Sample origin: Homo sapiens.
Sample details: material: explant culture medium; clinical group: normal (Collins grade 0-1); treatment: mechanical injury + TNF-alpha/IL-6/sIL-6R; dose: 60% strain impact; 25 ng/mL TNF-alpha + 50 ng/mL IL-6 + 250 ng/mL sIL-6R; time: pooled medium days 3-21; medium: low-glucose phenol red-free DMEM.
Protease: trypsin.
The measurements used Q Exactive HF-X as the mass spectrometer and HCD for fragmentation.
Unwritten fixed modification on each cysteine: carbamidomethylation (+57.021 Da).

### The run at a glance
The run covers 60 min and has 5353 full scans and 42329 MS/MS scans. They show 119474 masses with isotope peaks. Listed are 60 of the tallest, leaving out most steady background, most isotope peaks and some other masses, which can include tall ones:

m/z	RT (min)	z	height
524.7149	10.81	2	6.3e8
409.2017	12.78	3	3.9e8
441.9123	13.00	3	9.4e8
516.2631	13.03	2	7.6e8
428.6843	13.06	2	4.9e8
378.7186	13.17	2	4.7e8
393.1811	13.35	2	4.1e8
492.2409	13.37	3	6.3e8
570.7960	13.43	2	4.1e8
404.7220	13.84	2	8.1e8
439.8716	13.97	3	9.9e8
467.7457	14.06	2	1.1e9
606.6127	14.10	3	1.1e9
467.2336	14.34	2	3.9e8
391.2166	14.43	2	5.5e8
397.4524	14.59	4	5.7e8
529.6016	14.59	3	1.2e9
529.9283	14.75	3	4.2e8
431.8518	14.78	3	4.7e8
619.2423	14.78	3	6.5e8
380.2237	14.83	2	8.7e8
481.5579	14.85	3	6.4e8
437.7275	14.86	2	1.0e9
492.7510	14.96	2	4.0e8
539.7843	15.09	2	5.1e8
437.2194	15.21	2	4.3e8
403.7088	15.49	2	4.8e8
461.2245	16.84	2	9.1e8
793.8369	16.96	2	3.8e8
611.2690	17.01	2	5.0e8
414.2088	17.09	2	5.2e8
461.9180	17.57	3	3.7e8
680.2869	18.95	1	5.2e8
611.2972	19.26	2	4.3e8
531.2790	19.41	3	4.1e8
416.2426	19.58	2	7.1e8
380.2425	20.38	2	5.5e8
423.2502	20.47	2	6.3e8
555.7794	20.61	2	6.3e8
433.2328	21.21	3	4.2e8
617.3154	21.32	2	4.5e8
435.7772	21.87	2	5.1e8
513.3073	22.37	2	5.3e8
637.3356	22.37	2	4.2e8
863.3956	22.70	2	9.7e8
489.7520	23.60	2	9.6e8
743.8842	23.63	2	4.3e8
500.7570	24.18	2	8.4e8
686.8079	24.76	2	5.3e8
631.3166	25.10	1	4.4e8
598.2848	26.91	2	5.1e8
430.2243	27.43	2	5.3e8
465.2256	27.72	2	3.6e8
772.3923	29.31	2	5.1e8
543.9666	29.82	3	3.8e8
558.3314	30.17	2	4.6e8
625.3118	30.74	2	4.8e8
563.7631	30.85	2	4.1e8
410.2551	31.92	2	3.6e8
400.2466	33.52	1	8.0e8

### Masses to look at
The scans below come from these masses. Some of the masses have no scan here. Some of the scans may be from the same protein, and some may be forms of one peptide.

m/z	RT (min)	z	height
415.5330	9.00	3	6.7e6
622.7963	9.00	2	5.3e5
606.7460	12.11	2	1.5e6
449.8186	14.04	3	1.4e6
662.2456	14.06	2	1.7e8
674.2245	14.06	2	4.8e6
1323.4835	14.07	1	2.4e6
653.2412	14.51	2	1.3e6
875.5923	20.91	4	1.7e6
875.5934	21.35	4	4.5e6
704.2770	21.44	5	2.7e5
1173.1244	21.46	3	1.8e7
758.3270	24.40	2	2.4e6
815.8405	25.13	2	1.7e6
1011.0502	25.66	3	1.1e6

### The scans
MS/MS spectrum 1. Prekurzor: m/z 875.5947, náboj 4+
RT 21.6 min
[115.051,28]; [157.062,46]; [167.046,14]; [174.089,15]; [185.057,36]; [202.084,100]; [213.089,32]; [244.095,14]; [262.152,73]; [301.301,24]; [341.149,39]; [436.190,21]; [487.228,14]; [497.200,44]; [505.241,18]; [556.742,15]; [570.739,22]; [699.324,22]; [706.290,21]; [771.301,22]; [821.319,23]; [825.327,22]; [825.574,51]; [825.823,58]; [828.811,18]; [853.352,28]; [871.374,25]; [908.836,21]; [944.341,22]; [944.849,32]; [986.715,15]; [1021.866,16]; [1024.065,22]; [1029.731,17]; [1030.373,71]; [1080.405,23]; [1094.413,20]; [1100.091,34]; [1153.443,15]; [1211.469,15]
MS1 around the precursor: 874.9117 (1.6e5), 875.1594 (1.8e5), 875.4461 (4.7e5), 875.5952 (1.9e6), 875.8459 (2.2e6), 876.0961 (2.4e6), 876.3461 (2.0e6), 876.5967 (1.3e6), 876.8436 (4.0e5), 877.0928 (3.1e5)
Shortlist:
- SNPDQADVDHDFVGDACDSDQDQD(-18.01)GDGHQDSR (0.15)
- SNPDQADVDHDFVGDACDSDQD(-18.01)QDGDGHQDSR (0.15)
- another sequence or form (0.70)
From: Cartilage oligomeric matrix protein (COMP, P49747), if the peptide is right
Peak annotations, taking the likeliest candidate:
[115.051,28] (unknown); [157.062,46] (unknown); [167.046,14] (unknown); [174.089,15] (a2); [185.057,36] (b2-NH3); [202.084,100] (b2); [213.089,32] (int PD); [244.095,14] (int DQ); [262.152,73] (y2); [301.301,24] (unknown); [341.149,39] (int PDQ); [436.190,21] (y8++); [487.228,14] (y4-H2O); [497.200,44] (unknown); [505.241,18] (y4); [556.742,15] (unknown); [570.739,22] (unknown); [699.324,22] (y6); [706.290,21] (unknown); [771.301,22] (y14++); [821.319,23] (unknown); [825.327,22] (y30++++); [825.574,51] (y30++++ isotope); [825.823,58] (y30++++ 2nd isotope); [828.811,18] (y15++); [853.352,28] (y8-H2O); [871.374,25] (y8); [908.836,21] (y16++); [944.341,22] (y17++); [944.849,32] (y17++ isotope); [986.715,15] (y27+++); [1021.866,16] (y19-NH3++); [1024.065,22] (unknown); [1029.731,17] (unknown); [1030.373,71] (y19++); [1080.405,23] (unknown); [1094.413,20] (unknown); [1100.091,34] (y30+++); [1153.443,15] (y21++); [1211.469,15] (y11)

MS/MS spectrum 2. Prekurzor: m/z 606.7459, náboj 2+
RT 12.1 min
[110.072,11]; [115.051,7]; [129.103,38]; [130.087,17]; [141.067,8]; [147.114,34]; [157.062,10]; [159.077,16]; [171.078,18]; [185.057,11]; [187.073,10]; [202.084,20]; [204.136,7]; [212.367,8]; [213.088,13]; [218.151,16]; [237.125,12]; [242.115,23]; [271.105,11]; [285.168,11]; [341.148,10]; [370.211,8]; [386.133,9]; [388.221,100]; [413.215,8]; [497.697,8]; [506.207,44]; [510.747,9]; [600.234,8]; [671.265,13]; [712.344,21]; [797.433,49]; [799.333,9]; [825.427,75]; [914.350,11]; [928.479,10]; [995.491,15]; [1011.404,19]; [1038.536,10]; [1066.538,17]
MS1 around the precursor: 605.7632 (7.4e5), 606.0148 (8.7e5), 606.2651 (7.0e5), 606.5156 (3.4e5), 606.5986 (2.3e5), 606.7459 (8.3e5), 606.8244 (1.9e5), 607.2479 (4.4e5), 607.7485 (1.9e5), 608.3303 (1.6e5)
Shortlist:
- SNPDQADVDHD (0.99)
From: Cartilage oligomeric matrix protein (COMP, P49747)
Peak annotations:
[110.072,11] (imm H); [115.051,7] (unknown); [129.103,38] (unknown); [130.087,17] (unknown); [141.067,8] (unknown); [147.114,34] (unknown); [157.062,10] (unknown); [159.077,16] (unknown); [171.078,18] (unknown); [185.057,11] (b2-NH3); [187.073,10] (unknown); [202.084,20] (b2); [204.136,7] (unknown); [212.367,8] (unknown); [213.088,13] (unknown); [218.151,16] (unknown); [237.125,12] (unknown); [242.115,23] (unknown); [271.105,11] (y2); [285.168,11] (unknown); [341.148,10] (int PDQ); [370.211,8] (unknown); [386.133,9] (y3); [388.221,100] (unknown); [413.215,8] (unknown); [497.697,8] (y9-NH3++); [506.207,44] (y9++); [510.747,9] (unknown); [600.234,8] (y5); [671.265,13] (y6); [712.344,21] (unknown); [797.433,49] (unknown); [799.333,9] (y7); [825.427,75] (unknown); [914.350,11] (y8); [928.479,10] (unknown); [995.491,15] (unknown); [1011.404,19] (y9); [1038.536,10] (unknown); [1066.538,17] (unknown)

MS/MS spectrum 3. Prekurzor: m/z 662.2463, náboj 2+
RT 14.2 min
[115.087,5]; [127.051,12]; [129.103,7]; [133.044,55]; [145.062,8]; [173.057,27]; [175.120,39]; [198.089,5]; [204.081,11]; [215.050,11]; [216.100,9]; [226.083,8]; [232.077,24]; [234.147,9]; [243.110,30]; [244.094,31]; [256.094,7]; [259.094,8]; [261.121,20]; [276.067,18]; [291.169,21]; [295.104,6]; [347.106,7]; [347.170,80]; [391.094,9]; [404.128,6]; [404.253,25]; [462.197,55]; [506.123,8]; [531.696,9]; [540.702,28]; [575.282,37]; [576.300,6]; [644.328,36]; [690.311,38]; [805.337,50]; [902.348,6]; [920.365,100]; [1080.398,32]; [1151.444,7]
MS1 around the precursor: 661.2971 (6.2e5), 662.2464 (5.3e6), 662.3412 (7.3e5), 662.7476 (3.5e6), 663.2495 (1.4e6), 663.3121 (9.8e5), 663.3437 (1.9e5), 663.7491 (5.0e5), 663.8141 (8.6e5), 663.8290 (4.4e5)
Shortlist:
- GDACDDDIDGDR (0.99)
From: Cartilage oligomeric matrix protein (COMP, P49747)
Peak annotations:
[115.087,5] (unknown); [127.051,12] (unknown); [129.103,7] (unknown); [133.044,55] (imm C(cam)); [145.062,8] (a2); [173.057,27] (b2); [175.120,39] (y1); [198.089,5] (unknown); [204.081,11] (int AC-CO); [215.050,11] (unknown); [216.100,9] (a3); [226.083,8] (b3-H2O); [232.077,24] (int AC); [234.147,9] (unknown); [243.110,30] (unknown); [244.094,31] (b3); [256.094,7] (unknown); [259.094,8] (unknown); [261.121,20] (unknown); [276.067,18] (int CD); [291.169,21] (unknown); [295.104,6] (unknown); [347.106,7] (int DAC); [347.170,80] (y3); [391.094,9] (int CDD); [404.128,6] (b4); [404.253,25] (unknown); [462.197,55] (y4); [506.123,8] (int CDDD); [531.696,9] (y9-H2O++); [540.702,28] (y9++); [575.282,37] (y5); [576.300,6] (unknown); [644.328,36] (unknown); [690.311,38] (y6); [805.337,50] (y7); [902.348,6] (y8-H2O); [920.365,100] (y8); [1080.398,32] (y9); [1151.444,7] (y10)

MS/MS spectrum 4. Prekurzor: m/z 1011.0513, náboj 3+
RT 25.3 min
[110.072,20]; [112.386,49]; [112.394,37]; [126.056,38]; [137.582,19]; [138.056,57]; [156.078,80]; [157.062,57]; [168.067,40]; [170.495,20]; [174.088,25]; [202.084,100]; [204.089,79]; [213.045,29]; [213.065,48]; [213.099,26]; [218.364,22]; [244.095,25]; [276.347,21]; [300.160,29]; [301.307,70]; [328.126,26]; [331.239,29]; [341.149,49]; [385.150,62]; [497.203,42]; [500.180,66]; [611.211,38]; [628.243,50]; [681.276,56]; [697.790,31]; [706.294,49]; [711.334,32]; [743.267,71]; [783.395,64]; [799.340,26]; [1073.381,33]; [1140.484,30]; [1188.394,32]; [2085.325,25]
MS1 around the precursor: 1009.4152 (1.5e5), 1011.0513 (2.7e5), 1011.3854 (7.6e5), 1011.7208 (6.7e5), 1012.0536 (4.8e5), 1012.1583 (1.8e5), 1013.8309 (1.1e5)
Shortlist:
- SNPDQADVDHDFVGDACDSDQDQDGDGH (0.90)
From: Cartilage oligomeric matrix protein (COMP, P49747)
Peak annotations:
[110.072,20] (imm H); [112.386,49] (unknown); [112.394,37] (unknown); [126.056,38] (unknown); [137.582,19] (unknown); [138.056,57] (unknown); [156.078,80] (y1); [157.062,57] (unknown); [168.067,40] (unknown); [170.495,20] (unknown); [174.088,25] (a2); [202.084,100] (b2); [204.089,79] (unknown); [213.045,29] (unknown); [213.065,48] (unknown); [213.099,26] (y2); [218.364,22] (unknown); [244.095,25] (int GDA); [276.347,21] (unknown); [300.160,29] (unknown); [301.307,70] (unknown); [328.126,26] (y3); [331.239,29] (unknown); [341.149,49] (int PDQ); [385.150,62] (y4); [497.203,42] (unknown); [500.180,66] (y5); [611.211,38] (y6-NH3); [628.243,50] (y6); [681.276,56] (unknown); [697.790,31] (unknown); [706.294,49] (unknown); [711.334,32] (unknown); [743.267,71] (y7); [783.395,64] (unknown); [799.340,26] (unknown); [1073.381,33] (y10); [1140.484,30] (unknown); [1188.394,32] (y11); [2085.325,25] (unknown)

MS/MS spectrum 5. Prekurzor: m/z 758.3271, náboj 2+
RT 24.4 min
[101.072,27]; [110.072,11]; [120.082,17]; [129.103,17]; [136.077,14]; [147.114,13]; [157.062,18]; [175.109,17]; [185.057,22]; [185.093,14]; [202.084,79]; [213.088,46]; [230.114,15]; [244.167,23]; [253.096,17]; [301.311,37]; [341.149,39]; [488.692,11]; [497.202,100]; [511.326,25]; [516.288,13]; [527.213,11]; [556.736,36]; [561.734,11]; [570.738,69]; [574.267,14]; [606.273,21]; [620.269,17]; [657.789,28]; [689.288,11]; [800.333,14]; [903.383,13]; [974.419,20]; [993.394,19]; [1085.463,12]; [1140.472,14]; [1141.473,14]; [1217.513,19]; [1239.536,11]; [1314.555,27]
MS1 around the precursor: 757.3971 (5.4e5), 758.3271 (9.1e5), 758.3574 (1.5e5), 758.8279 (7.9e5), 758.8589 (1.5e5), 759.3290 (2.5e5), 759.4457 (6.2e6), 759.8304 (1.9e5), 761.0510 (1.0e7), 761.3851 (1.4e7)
Against scan 2, this peptide measures about 303.16 Da heavier. Shared peaks include that scan's b2. Shifted by that mass: scan 2's y2 to 574.267 (y5 here), y3 to 689.288 (y6 here), y5 to 903.383 (y8 here), y6 to 974.419 (y9 here), y8 to 1217.513 (y11 here).
Shortlist:
- SNPDQADVDHDFVG (0.99)
From: Cartilage oligomeric matrix protein (COMP, P49747)
Peak annotations:
[101.072,27] (imm Q); [110.072,11] (imm H); [120.082,17] (imm F); [129.103,17] (unknown); [136.077,14] (unknown); [147.114,13] (unknown); [157.062,18] (unknown); [175.109,17] (y2); [185.057,22] (b2-NH3); [185.093,14] (unknown); [202.084,79] (b2); [213.088,46] (unknown); [230.114,15] (unknown); [244.167,23] (unknown); [253.096,17] (unknown); [301.311,37] (unknown); [341.149,39] (int PDQ); [488.692,11] (unknown); [497.202,100] (unknown); [511.326,25] (unknown); [516.288,13] (unknown); [527.213,11] (int PDQAD); [556.736,36] (unknown); [561.734,11] (unknown); [570.738,69] (unknown); [574.267,14] (y5); [606.273,21] (unknown); [620.269,17] (unknown); [657.789,28] (y12++); [689.288,11] (y6); [800.333,14] (unknown); [903.383,13] (y8); [974.419,20] (y9); [993.394,19] (unknown); [1085.463,12] (y10-NH3); [1140.472,14] (unknown); [1141.473,14] (unknown); [1217.513,19] (y11); [1239.536,11] (unknown); [1314.555,27] (y12)

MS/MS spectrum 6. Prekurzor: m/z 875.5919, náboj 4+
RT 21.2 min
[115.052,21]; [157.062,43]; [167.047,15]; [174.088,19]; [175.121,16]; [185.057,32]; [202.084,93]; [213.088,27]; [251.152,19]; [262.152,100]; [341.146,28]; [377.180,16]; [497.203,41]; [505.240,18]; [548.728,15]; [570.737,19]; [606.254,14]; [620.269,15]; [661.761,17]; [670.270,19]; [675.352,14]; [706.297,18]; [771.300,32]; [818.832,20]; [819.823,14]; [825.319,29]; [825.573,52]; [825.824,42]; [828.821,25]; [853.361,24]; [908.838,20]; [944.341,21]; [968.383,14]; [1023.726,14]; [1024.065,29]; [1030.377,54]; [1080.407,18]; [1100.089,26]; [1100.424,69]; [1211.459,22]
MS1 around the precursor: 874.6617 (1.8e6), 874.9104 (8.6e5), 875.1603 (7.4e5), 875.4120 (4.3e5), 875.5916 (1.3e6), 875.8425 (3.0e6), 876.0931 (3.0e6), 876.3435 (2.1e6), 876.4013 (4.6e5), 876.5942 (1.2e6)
Shortlist:
- SNPDQADVDHDFVGDACDSDQDQDGD(-18.01)GHQDSR (0.35)
- another sequence or form (0.65)
From: Cartilage oligomeric matrix protein (COMP, P49747), if the peptide is right
Peak annotations:
[115.052,21] (unknown); [157.062,43] (unknown); [167.047,15] (unknown); [174.088,19] (a2); [175.121,16] (y1); [185.057,32] (b2-NH3); [202.084,93] (b2); [213.088,27] (int PD); [251.152,19] (unknown); [262.152,100] (y2); [341.146,28] (int PDQ); [377.180,16] (y3); [497.203,41] (unknown); [505.240,18] (y4); [548.728,15] (y10++); [570.737,19] (unknown); [606.254,14] (unknown); [620.269,15] (unknown); [661.761,17] (y12-NH3++); [670.270,19] (y12++); [675.352,14] (unknown); [706.297,18] (unknown); [771.300,32] (y14++); [818.832,20] (unknown); [819.823,14] (unknown); [825.319,29] (y30++++); [825.573,52] (y30++++ isotope); [825.824,42] (y30++++ 2nd isotope); [828.821,25] (y15++); [853.361,24] (y8); [908.838,20] (y16++); [944.341,21] (y17++); [968.383,14] (y9); [1023.726,14] (unknown); [1024.065,29] (unknown); [1030.377,54] (y19++); [1080.407,18] (unknown); [1100.089,26] (y30+++); [1100.424,69] (y30+++ isotope); [1211.459,22] (y11)

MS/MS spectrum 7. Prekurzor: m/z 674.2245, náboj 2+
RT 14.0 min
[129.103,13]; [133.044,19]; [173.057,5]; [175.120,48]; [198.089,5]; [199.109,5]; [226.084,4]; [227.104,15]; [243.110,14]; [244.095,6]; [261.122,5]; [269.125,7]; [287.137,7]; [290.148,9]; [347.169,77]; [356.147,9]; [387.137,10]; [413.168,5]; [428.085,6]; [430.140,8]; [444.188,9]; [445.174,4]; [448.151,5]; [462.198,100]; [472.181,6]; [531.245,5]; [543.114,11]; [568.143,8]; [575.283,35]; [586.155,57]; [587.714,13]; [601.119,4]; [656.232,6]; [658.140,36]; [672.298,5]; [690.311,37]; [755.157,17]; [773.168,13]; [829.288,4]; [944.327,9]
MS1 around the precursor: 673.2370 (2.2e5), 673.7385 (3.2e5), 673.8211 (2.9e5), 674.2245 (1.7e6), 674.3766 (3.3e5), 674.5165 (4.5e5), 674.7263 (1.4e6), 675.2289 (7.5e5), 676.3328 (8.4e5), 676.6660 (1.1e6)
Relative to scan 3, the neutral mass is about 23.96 Da heavier. Shared peaks include scan 3's b2, b3, y1, y3, y4, y5 and y6. Shifted by that mass: that scan's y8 to 944.327.
Shortlist:
- GDACDDDIDGDR with an aluminium ion in place of three protons (+23.958 Da); the site is not settled (0.90)
From: Cartilage oligomeric matrix protein (COMP, P49747)
Peak annotations:
[129.103,13] (unknown); [133.044,19] (imm C(cam)); [173.057,5] (b2); [175.120,48] (y1); [198.089,5] (unknown); [199.109,5] (unknown); [226.084,4] (b3-H2O); [227.104,15] (unknown); [243.110,14] (unknown); [244.095,6] (b3); [261.122,5] (unknown); [269.125,7] (unknown); [287.137,7] (unknown); [290.148,9] (y2); [347.169,77] (y3); [356.147,9] (unknown); [387.137,10] (unknown); [413.168,5] (unknown); [428.085,6] (unknown); [430.140,8] (unknown); [444.188,9] (y4-H2O); [445.174,4] (y4-NH3); [448.151,5] (unknown); [462.198,100] (y4); [472.181,6] (unknown); [531.245,5] (unknown); [543.114,11] (b5); [568.143,8] (unknown); [575.283,35] (y5); [586.155,57] (unknown); [587.714,13] (unknown); [601.119,4] (unknown); [656.232,6] (unknown); [658.140,36] (b6); [672.298,5] (y6-H2O); [690.311,37] (y6); [755.157,17] (b7-H2O); [773.168,13] (b7); [829.288,4] (unknown); [944.327,9] (y8)

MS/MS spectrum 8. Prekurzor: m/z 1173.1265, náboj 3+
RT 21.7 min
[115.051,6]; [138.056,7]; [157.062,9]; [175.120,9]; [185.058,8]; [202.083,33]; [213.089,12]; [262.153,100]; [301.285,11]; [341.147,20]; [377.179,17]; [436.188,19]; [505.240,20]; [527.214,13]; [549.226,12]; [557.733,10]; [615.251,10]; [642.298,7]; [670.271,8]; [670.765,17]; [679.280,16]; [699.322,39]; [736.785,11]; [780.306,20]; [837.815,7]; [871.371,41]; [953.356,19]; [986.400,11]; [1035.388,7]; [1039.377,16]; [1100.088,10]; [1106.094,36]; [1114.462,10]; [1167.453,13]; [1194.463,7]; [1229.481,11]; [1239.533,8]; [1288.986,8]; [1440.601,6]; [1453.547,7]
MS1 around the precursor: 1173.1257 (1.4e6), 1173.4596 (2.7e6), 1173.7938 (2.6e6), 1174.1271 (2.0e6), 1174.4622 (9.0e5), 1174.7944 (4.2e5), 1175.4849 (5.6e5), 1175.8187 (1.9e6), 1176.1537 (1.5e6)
Compared with scan 4, the neutral mass is about 486.23 Da heavier. The peaks in common include scan 4's b2. Moved by the same mass: scan 4's y1 to 642.298 (y5 here), y2 to 699.322 (y6 here), y4 to 871.371 (y8 here), y5 to 986.400 (y9 here), y6 to 1114.462 (y10 here).
Shortlist:
- SNPDQADVDHDFVGDACDSDQDQDGDGHQDSR (0.99)
From: Cartilage oligomeric matrix protein (COMP, P49747)
Peak annotations:
[115.051,6] (unknown); [138.056,7] (unknown); [157.062,9] (unknown); [175.120,9] (y1); [185.058,8] (b2-NH3); [202.083,33] (b2); [213.089,12] (int PD); [262.153,100] (y2); [301.285,11] (unknown); [341.147,20] (int PDQ); [377.179,17] (y3); [436.188,19] (y8++); [505.240,20] (y4); [527.214,13] (int PDQAD); [549.226,12] (y10-NH3++); [557.733,10] (y10++); [615.251,10] (y11++); [642.298,7] (y5); [670.271,8] (y12-H2O++); [670.765,17] (y12-NH3++); [679.280,16] (y12++); [699.322,39] (y6); [736.785,11] (y13++); [780.306,20] (y14++); [837.815,7] (y15++); [871.371,41] (y8); [953.356,19] (y17++); [986.400,11] (y9); [1035.388,7] (unknown); [1039.377,16] (y19++); [1100.088,10] (unknown); [1106.094,36] (y30+++); [1114.462,10] (y10); [1167.453,13] (precursor-NH3+++); [1194.463,7] (b11); [1229.481,11] (y11); [1239.533,8] (unknown); [1288.986,8] (unknown); [1440.601,6] (b13); [1453.547,7] (unknown)

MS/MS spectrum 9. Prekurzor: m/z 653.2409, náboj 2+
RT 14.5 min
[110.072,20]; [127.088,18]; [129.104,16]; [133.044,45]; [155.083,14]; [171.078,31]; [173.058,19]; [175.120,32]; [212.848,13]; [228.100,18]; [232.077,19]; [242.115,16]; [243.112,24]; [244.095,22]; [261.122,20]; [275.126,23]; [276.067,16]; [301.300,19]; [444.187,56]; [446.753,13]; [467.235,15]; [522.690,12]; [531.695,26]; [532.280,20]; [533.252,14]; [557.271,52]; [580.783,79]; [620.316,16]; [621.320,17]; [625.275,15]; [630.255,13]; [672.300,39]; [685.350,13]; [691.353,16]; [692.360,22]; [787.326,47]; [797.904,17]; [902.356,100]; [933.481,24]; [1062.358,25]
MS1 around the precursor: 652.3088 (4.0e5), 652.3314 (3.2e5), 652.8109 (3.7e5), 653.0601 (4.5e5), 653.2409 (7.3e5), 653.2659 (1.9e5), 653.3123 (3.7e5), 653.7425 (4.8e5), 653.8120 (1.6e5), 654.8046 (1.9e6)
Shortlist:
- GDACDDDID(-18.01)GDR (0.45)
- GDACDDDIDGD(-18.01)R (0.45)
From: Cartilage oligomeric matrix protein (COMP, P49747)
Peak annotations, taking the likeliest candidate:
[110.072,20] (unknown); [127.088,18] (unknown); [129.104,16] (unknown); [133.044,45] (imm C(cam)); [155.083,14] (unknown); [171.078,31] (unknown); [173.058,19] (b2); [175.120,32] (y1); [212.848,13] (unknown); [228.100,18] (unknown); [232.077,19] (unknown); [242.115,16] (unknown); [243.112,24] (unknown); [244.095,22] (b3); [261.122,20] (unknown); [275.126,23] (unknown); [276.067,16] (unknown); [301.300,19] (unknown); [444.187,56] (y4); [446.753,13] (unknown); [467.235,15] (unknown); [522.690,12] (y9-H2O++); [531.695,26] (y9++); [532.280,20] (unknown); [533.252,14] (unknown); [557.271,52] (y5); [580.783,79] (unknown); [620.316,16] (unknown); [621.320,17] (unknown); [625.275,15] (unknown); [630.255,13] (unknown); [672.300,39] (y6); [685.350,13] (unknown); [691.353,16] (unknown); [692.360,22] (unknown); [787.326,47] (y7); [797.904,17] (unknown); [902.356,100] (y8); [933.481,24] (unknown); [1062.358,25] (unknown)

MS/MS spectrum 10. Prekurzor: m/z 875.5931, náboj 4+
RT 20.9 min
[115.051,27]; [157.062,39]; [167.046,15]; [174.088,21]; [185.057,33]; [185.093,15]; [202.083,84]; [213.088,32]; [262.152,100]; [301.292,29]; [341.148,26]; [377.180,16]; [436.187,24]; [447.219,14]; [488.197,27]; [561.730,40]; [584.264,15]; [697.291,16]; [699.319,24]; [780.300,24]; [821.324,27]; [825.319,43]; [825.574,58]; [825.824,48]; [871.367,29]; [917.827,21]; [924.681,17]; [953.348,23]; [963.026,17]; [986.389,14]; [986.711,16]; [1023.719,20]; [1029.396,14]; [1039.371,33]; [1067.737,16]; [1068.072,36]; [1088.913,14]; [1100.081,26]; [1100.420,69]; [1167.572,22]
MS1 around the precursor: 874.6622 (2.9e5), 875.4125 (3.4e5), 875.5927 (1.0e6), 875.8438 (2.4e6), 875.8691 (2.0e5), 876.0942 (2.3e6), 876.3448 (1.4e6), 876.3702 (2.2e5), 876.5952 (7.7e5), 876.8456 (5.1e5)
Shortlist:
- SNPD(-18.01)QADVDHDFVGDACDSDQDQDGDGHQDSR (0.10)
- SNPDQAD(-18.01)VDHDFVGDACDSDQDQDGDGHQDSR (0.10)
- SNPDQADVD(-18.01)HDFVGDACDSDQDQDGDGHQDSR (0.10)
- SNPDQADVDHD(-18.01)FVGDACDSDQDQDGDGHQDSR (0.10)
- another sequence or form (0.60)
From: Cartilage oligomeric matrix protein (COMP, P49747), if the peptide is right
Peak annotations, taking the likeliest candidate:
[115.051,27] (unknown); [157.062,39] (unknown); [167.046,15] (unknown); [174.088,21] (a2); [185.057,33] (b2-NH3); [185.093,15] (unknown); [202.083,84] (b2); [213.088,32] (unknown); [262.152,100] (y2); [301.292,29] (unknown); [341.148,26] (unknown); [377.180,16] (y3); [436.187,24] (y8++); [447.219,14] (unknown); [488.197,27] (unknown); [561.730,40] (unknown); [584.264,15] (unknown); [697.291,16] (unknown); [699.319,24] (y6); [780.300,24] (y14++); [821.324,27] (unknown); [825.319,43] (y30++++); [825.574,58] (y30++++ isotope); [825.824,48] (y30++++ 2nd isotope); [871.367,29] (y8); [917.827,21] (y16++); [924.681,17] (unknown); [953.348,23] (y17++); [963.026,17] (unknown); [986.389,14] (y9); [986.711,16] (unknown); [1023.719,20] (unknown); [1029.396,14] (unknown); [1039.371,33] (y19++); [1067.737,16] (y29+++); [1068.072,36] (y29+++ isotope); [1088.913,14] (y20++); [1100.081,26] (y30+++); [1100.420,69] (y30+++ isotope); [1167.572,22] (unknown)

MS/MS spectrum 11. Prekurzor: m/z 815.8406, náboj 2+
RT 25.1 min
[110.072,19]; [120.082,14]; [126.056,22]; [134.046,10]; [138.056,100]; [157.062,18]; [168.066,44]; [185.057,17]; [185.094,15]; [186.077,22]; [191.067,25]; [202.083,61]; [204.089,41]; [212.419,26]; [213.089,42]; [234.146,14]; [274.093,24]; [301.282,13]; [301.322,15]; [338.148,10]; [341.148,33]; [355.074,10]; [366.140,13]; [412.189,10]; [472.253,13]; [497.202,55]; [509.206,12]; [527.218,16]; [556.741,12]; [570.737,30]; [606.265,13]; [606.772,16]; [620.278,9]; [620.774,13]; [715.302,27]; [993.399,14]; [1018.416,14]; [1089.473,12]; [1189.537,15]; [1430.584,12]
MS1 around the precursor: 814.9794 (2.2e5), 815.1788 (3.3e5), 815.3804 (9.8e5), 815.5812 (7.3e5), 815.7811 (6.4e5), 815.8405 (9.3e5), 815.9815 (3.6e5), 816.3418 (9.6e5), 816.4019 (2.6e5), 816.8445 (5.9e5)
Against scan 5, this peptide measures about 115.03 Da heavier. Recurring here: scan 5's b2. Moved by the same mass, divided by the ion's charge: that scan's y8 to 1018.416 (y9 here), y12++ to 715.302 (y13++ here).
Shortlist:
- SNPDQADVDHDFVGD (0.75)
- another sequence or form (0.25)
From: Cartilage oligomeric matrix protein (COMP, P49747), if the peptide is right
Peak annotations:
[110.072,19] (imm H); [120.082,14] (imm F); [126.056,22] (unknown); [134.046,10] (y1); [138.056,100] (unknown); [157.062,18] (unknown); [168.066,44] (unknown); [185.057,17] (b2-NH3); [185.094,15] (unknown); [186.077,22] (unknown); [191.067,25] (y2); [202.083,61] (b2); [204.089,41] (unknown); [212.419,26] (unknown); [213.089,42] (unknown); [234.146,14] (unknown); [274.093,24] (unknown); [301.282,13] (unknown); [301.322,15] (unknown); [338.148,10] (unknown); [341.148,33] (int PDQ); [355.074,10] (unknown); [366.140,13] (unknown); [412.189,10] (unknown); [472.253,13] (unknown); [497.202,55] (unknown); [509.206,12] (unknown); [527.218,16] (unknown); [556.741,12] (unknown); [570.737,30] (unknown); [606.265,13] (unknown); [606.772,16] (unknown); [620.278,9] (unknown); [620.774,13] (unknown); [715.302,27] (y13++); [993.399,14] (unknown); [1018.416,14] (y9); [1089.473,12] (unknown); [1189.537,15] (unknown); [1430.584,12] (unknown)

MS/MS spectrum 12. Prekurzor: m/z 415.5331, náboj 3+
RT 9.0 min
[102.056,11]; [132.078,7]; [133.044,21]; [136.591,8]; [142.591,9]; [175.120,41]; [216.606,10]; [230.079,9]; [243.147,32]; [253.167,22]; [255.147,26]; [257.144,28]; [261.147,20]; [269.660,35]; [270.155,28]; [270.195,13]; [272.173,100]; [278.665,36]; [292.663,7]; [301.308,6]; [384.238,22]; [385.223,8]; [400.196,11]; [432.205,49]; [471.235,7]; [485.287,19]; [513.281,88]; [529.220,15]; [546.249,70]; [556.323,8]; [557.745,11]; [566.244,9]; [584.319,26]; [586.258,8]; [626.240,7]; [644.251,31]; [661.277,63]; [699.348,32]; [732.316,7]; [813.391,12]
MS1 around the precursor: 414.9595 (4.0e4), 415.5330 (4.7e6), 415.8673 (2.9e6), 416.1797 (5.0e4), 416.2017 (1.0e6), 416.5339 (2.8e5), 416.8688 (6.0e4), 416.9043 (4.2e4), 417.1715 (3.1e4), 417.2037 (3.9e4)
Shortlist:
- IRN(+0.98)QADNCPR (0.85)
- IRNQ(+0.98)ADNCPR (0.15)
From: Cartilage oligomeric matrix protein (COMP, P49747)
Peak annotations, taking the likeliest candidate:
[102.056,11] (unknown); [132.078,7] (unknown); [133.044,21] (imm C(cam)); [136.591,8] (y2++); [142.591,9] (unknown); [175.120,41] (y1); [216.606,10] (y3++); [230.079,9] (int DN); [243.147,32] (unknown); [253.167,22] (b2-NH3); [255.147,26] (y2-NH3); [257.144,28] (b4++); [261.147,20] (unknown); [269.660,35] (unknown); [270.155,28] (unknown); [270.195,13] (b2); [272.173,100] (y2); [278.665,36] (unknown); [292.663,7] (b5++); [301.308,6] (unknown); [384.238,22] (unknown); [385.223,8] (b3); [400.196,11] (int RN(+0.98)Q); [432.205,49] (y3); [471.235,7] (int RN(+0.98)QA); [485.287,19] (a4); [513.281,88] (b4); [529.220,15] (y4-NH3); [546.249,70] (y4); [556.323,8] (a5); [557.745,11] (y9-NH3++); [566.244,9] (unknown); [584.319,26] (b5); [586.258,8] (unknown); [626.240,7] (unknown); [644.251,31] (y5-NH3); [661.277,63] (y5); [699.348,32] (b6); [732.316,7] (y6); [813.391,12] (b7)

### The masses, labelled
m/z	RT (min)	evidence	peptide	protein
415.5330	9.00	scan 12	IRN(+0.98)QADNCPR (site uncertain)	COMP
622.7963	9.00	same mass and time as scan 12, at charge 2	IRN(+0.98)QADNCPR (site uncertain)	COMP
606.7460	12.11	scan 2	SNPDQADVDHD	COMP
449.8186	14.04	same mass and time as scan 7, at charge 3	GDACDDDIDGDR + an aluminium ion in place of three protons (+23.958 Da) (site open)	COMP
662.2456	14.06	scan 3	GDACDDDIDGDR	COMP
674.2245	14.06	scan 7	GDACDDDIDGDR and an aluminium ion in place of three protons (+23.958 Da), position not fixed by the fragments	COMP
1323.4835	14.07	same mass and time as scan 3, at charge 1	GDACDDDIDGDR	COMP
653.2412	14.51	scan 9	GDACDDDID(-18.01)GDR (site uncertain)	COMP
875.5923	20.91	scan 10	SNPD(-18.01)QADVDHDFVGDACDSDQDQDGDGHQDSR (only a guess)	COMP, if the peptide is right
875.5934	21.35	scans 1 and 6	SNPDQADVDHDFVGDACDSDQDQDGD(-18.01)GHQDSR (only a guess)	COMP, if the peptide is right
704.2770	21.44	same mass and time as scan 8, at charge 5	SNPDQADVDHDFVGDACDSDQDQDGDGHQDSR	COMP
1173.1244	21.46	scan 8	SNPDQADVDHDFVGDACDSDQDQDGDGHQDSR	COMP
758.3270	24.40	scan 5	SNPDQADVDHDFVG	COMP
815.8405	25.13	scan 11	SNPDQADVDHDFVGD (uncertain)	COMP, if the peptide is right
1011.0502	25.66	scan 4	SNPDQADVDHDFVGDACDSDQDQDGDGH	COMP

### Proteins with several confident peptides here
- Scans 2, 3, 4, 5, 7, 8, 9 and 12: 6 peptides of Cartilage oligomeric matrix protein (COMP, P49747). These scans cover residues 368-389 and 414-445 of its 757 residues. Scans 1, 6, 10 and 11 may belong here too.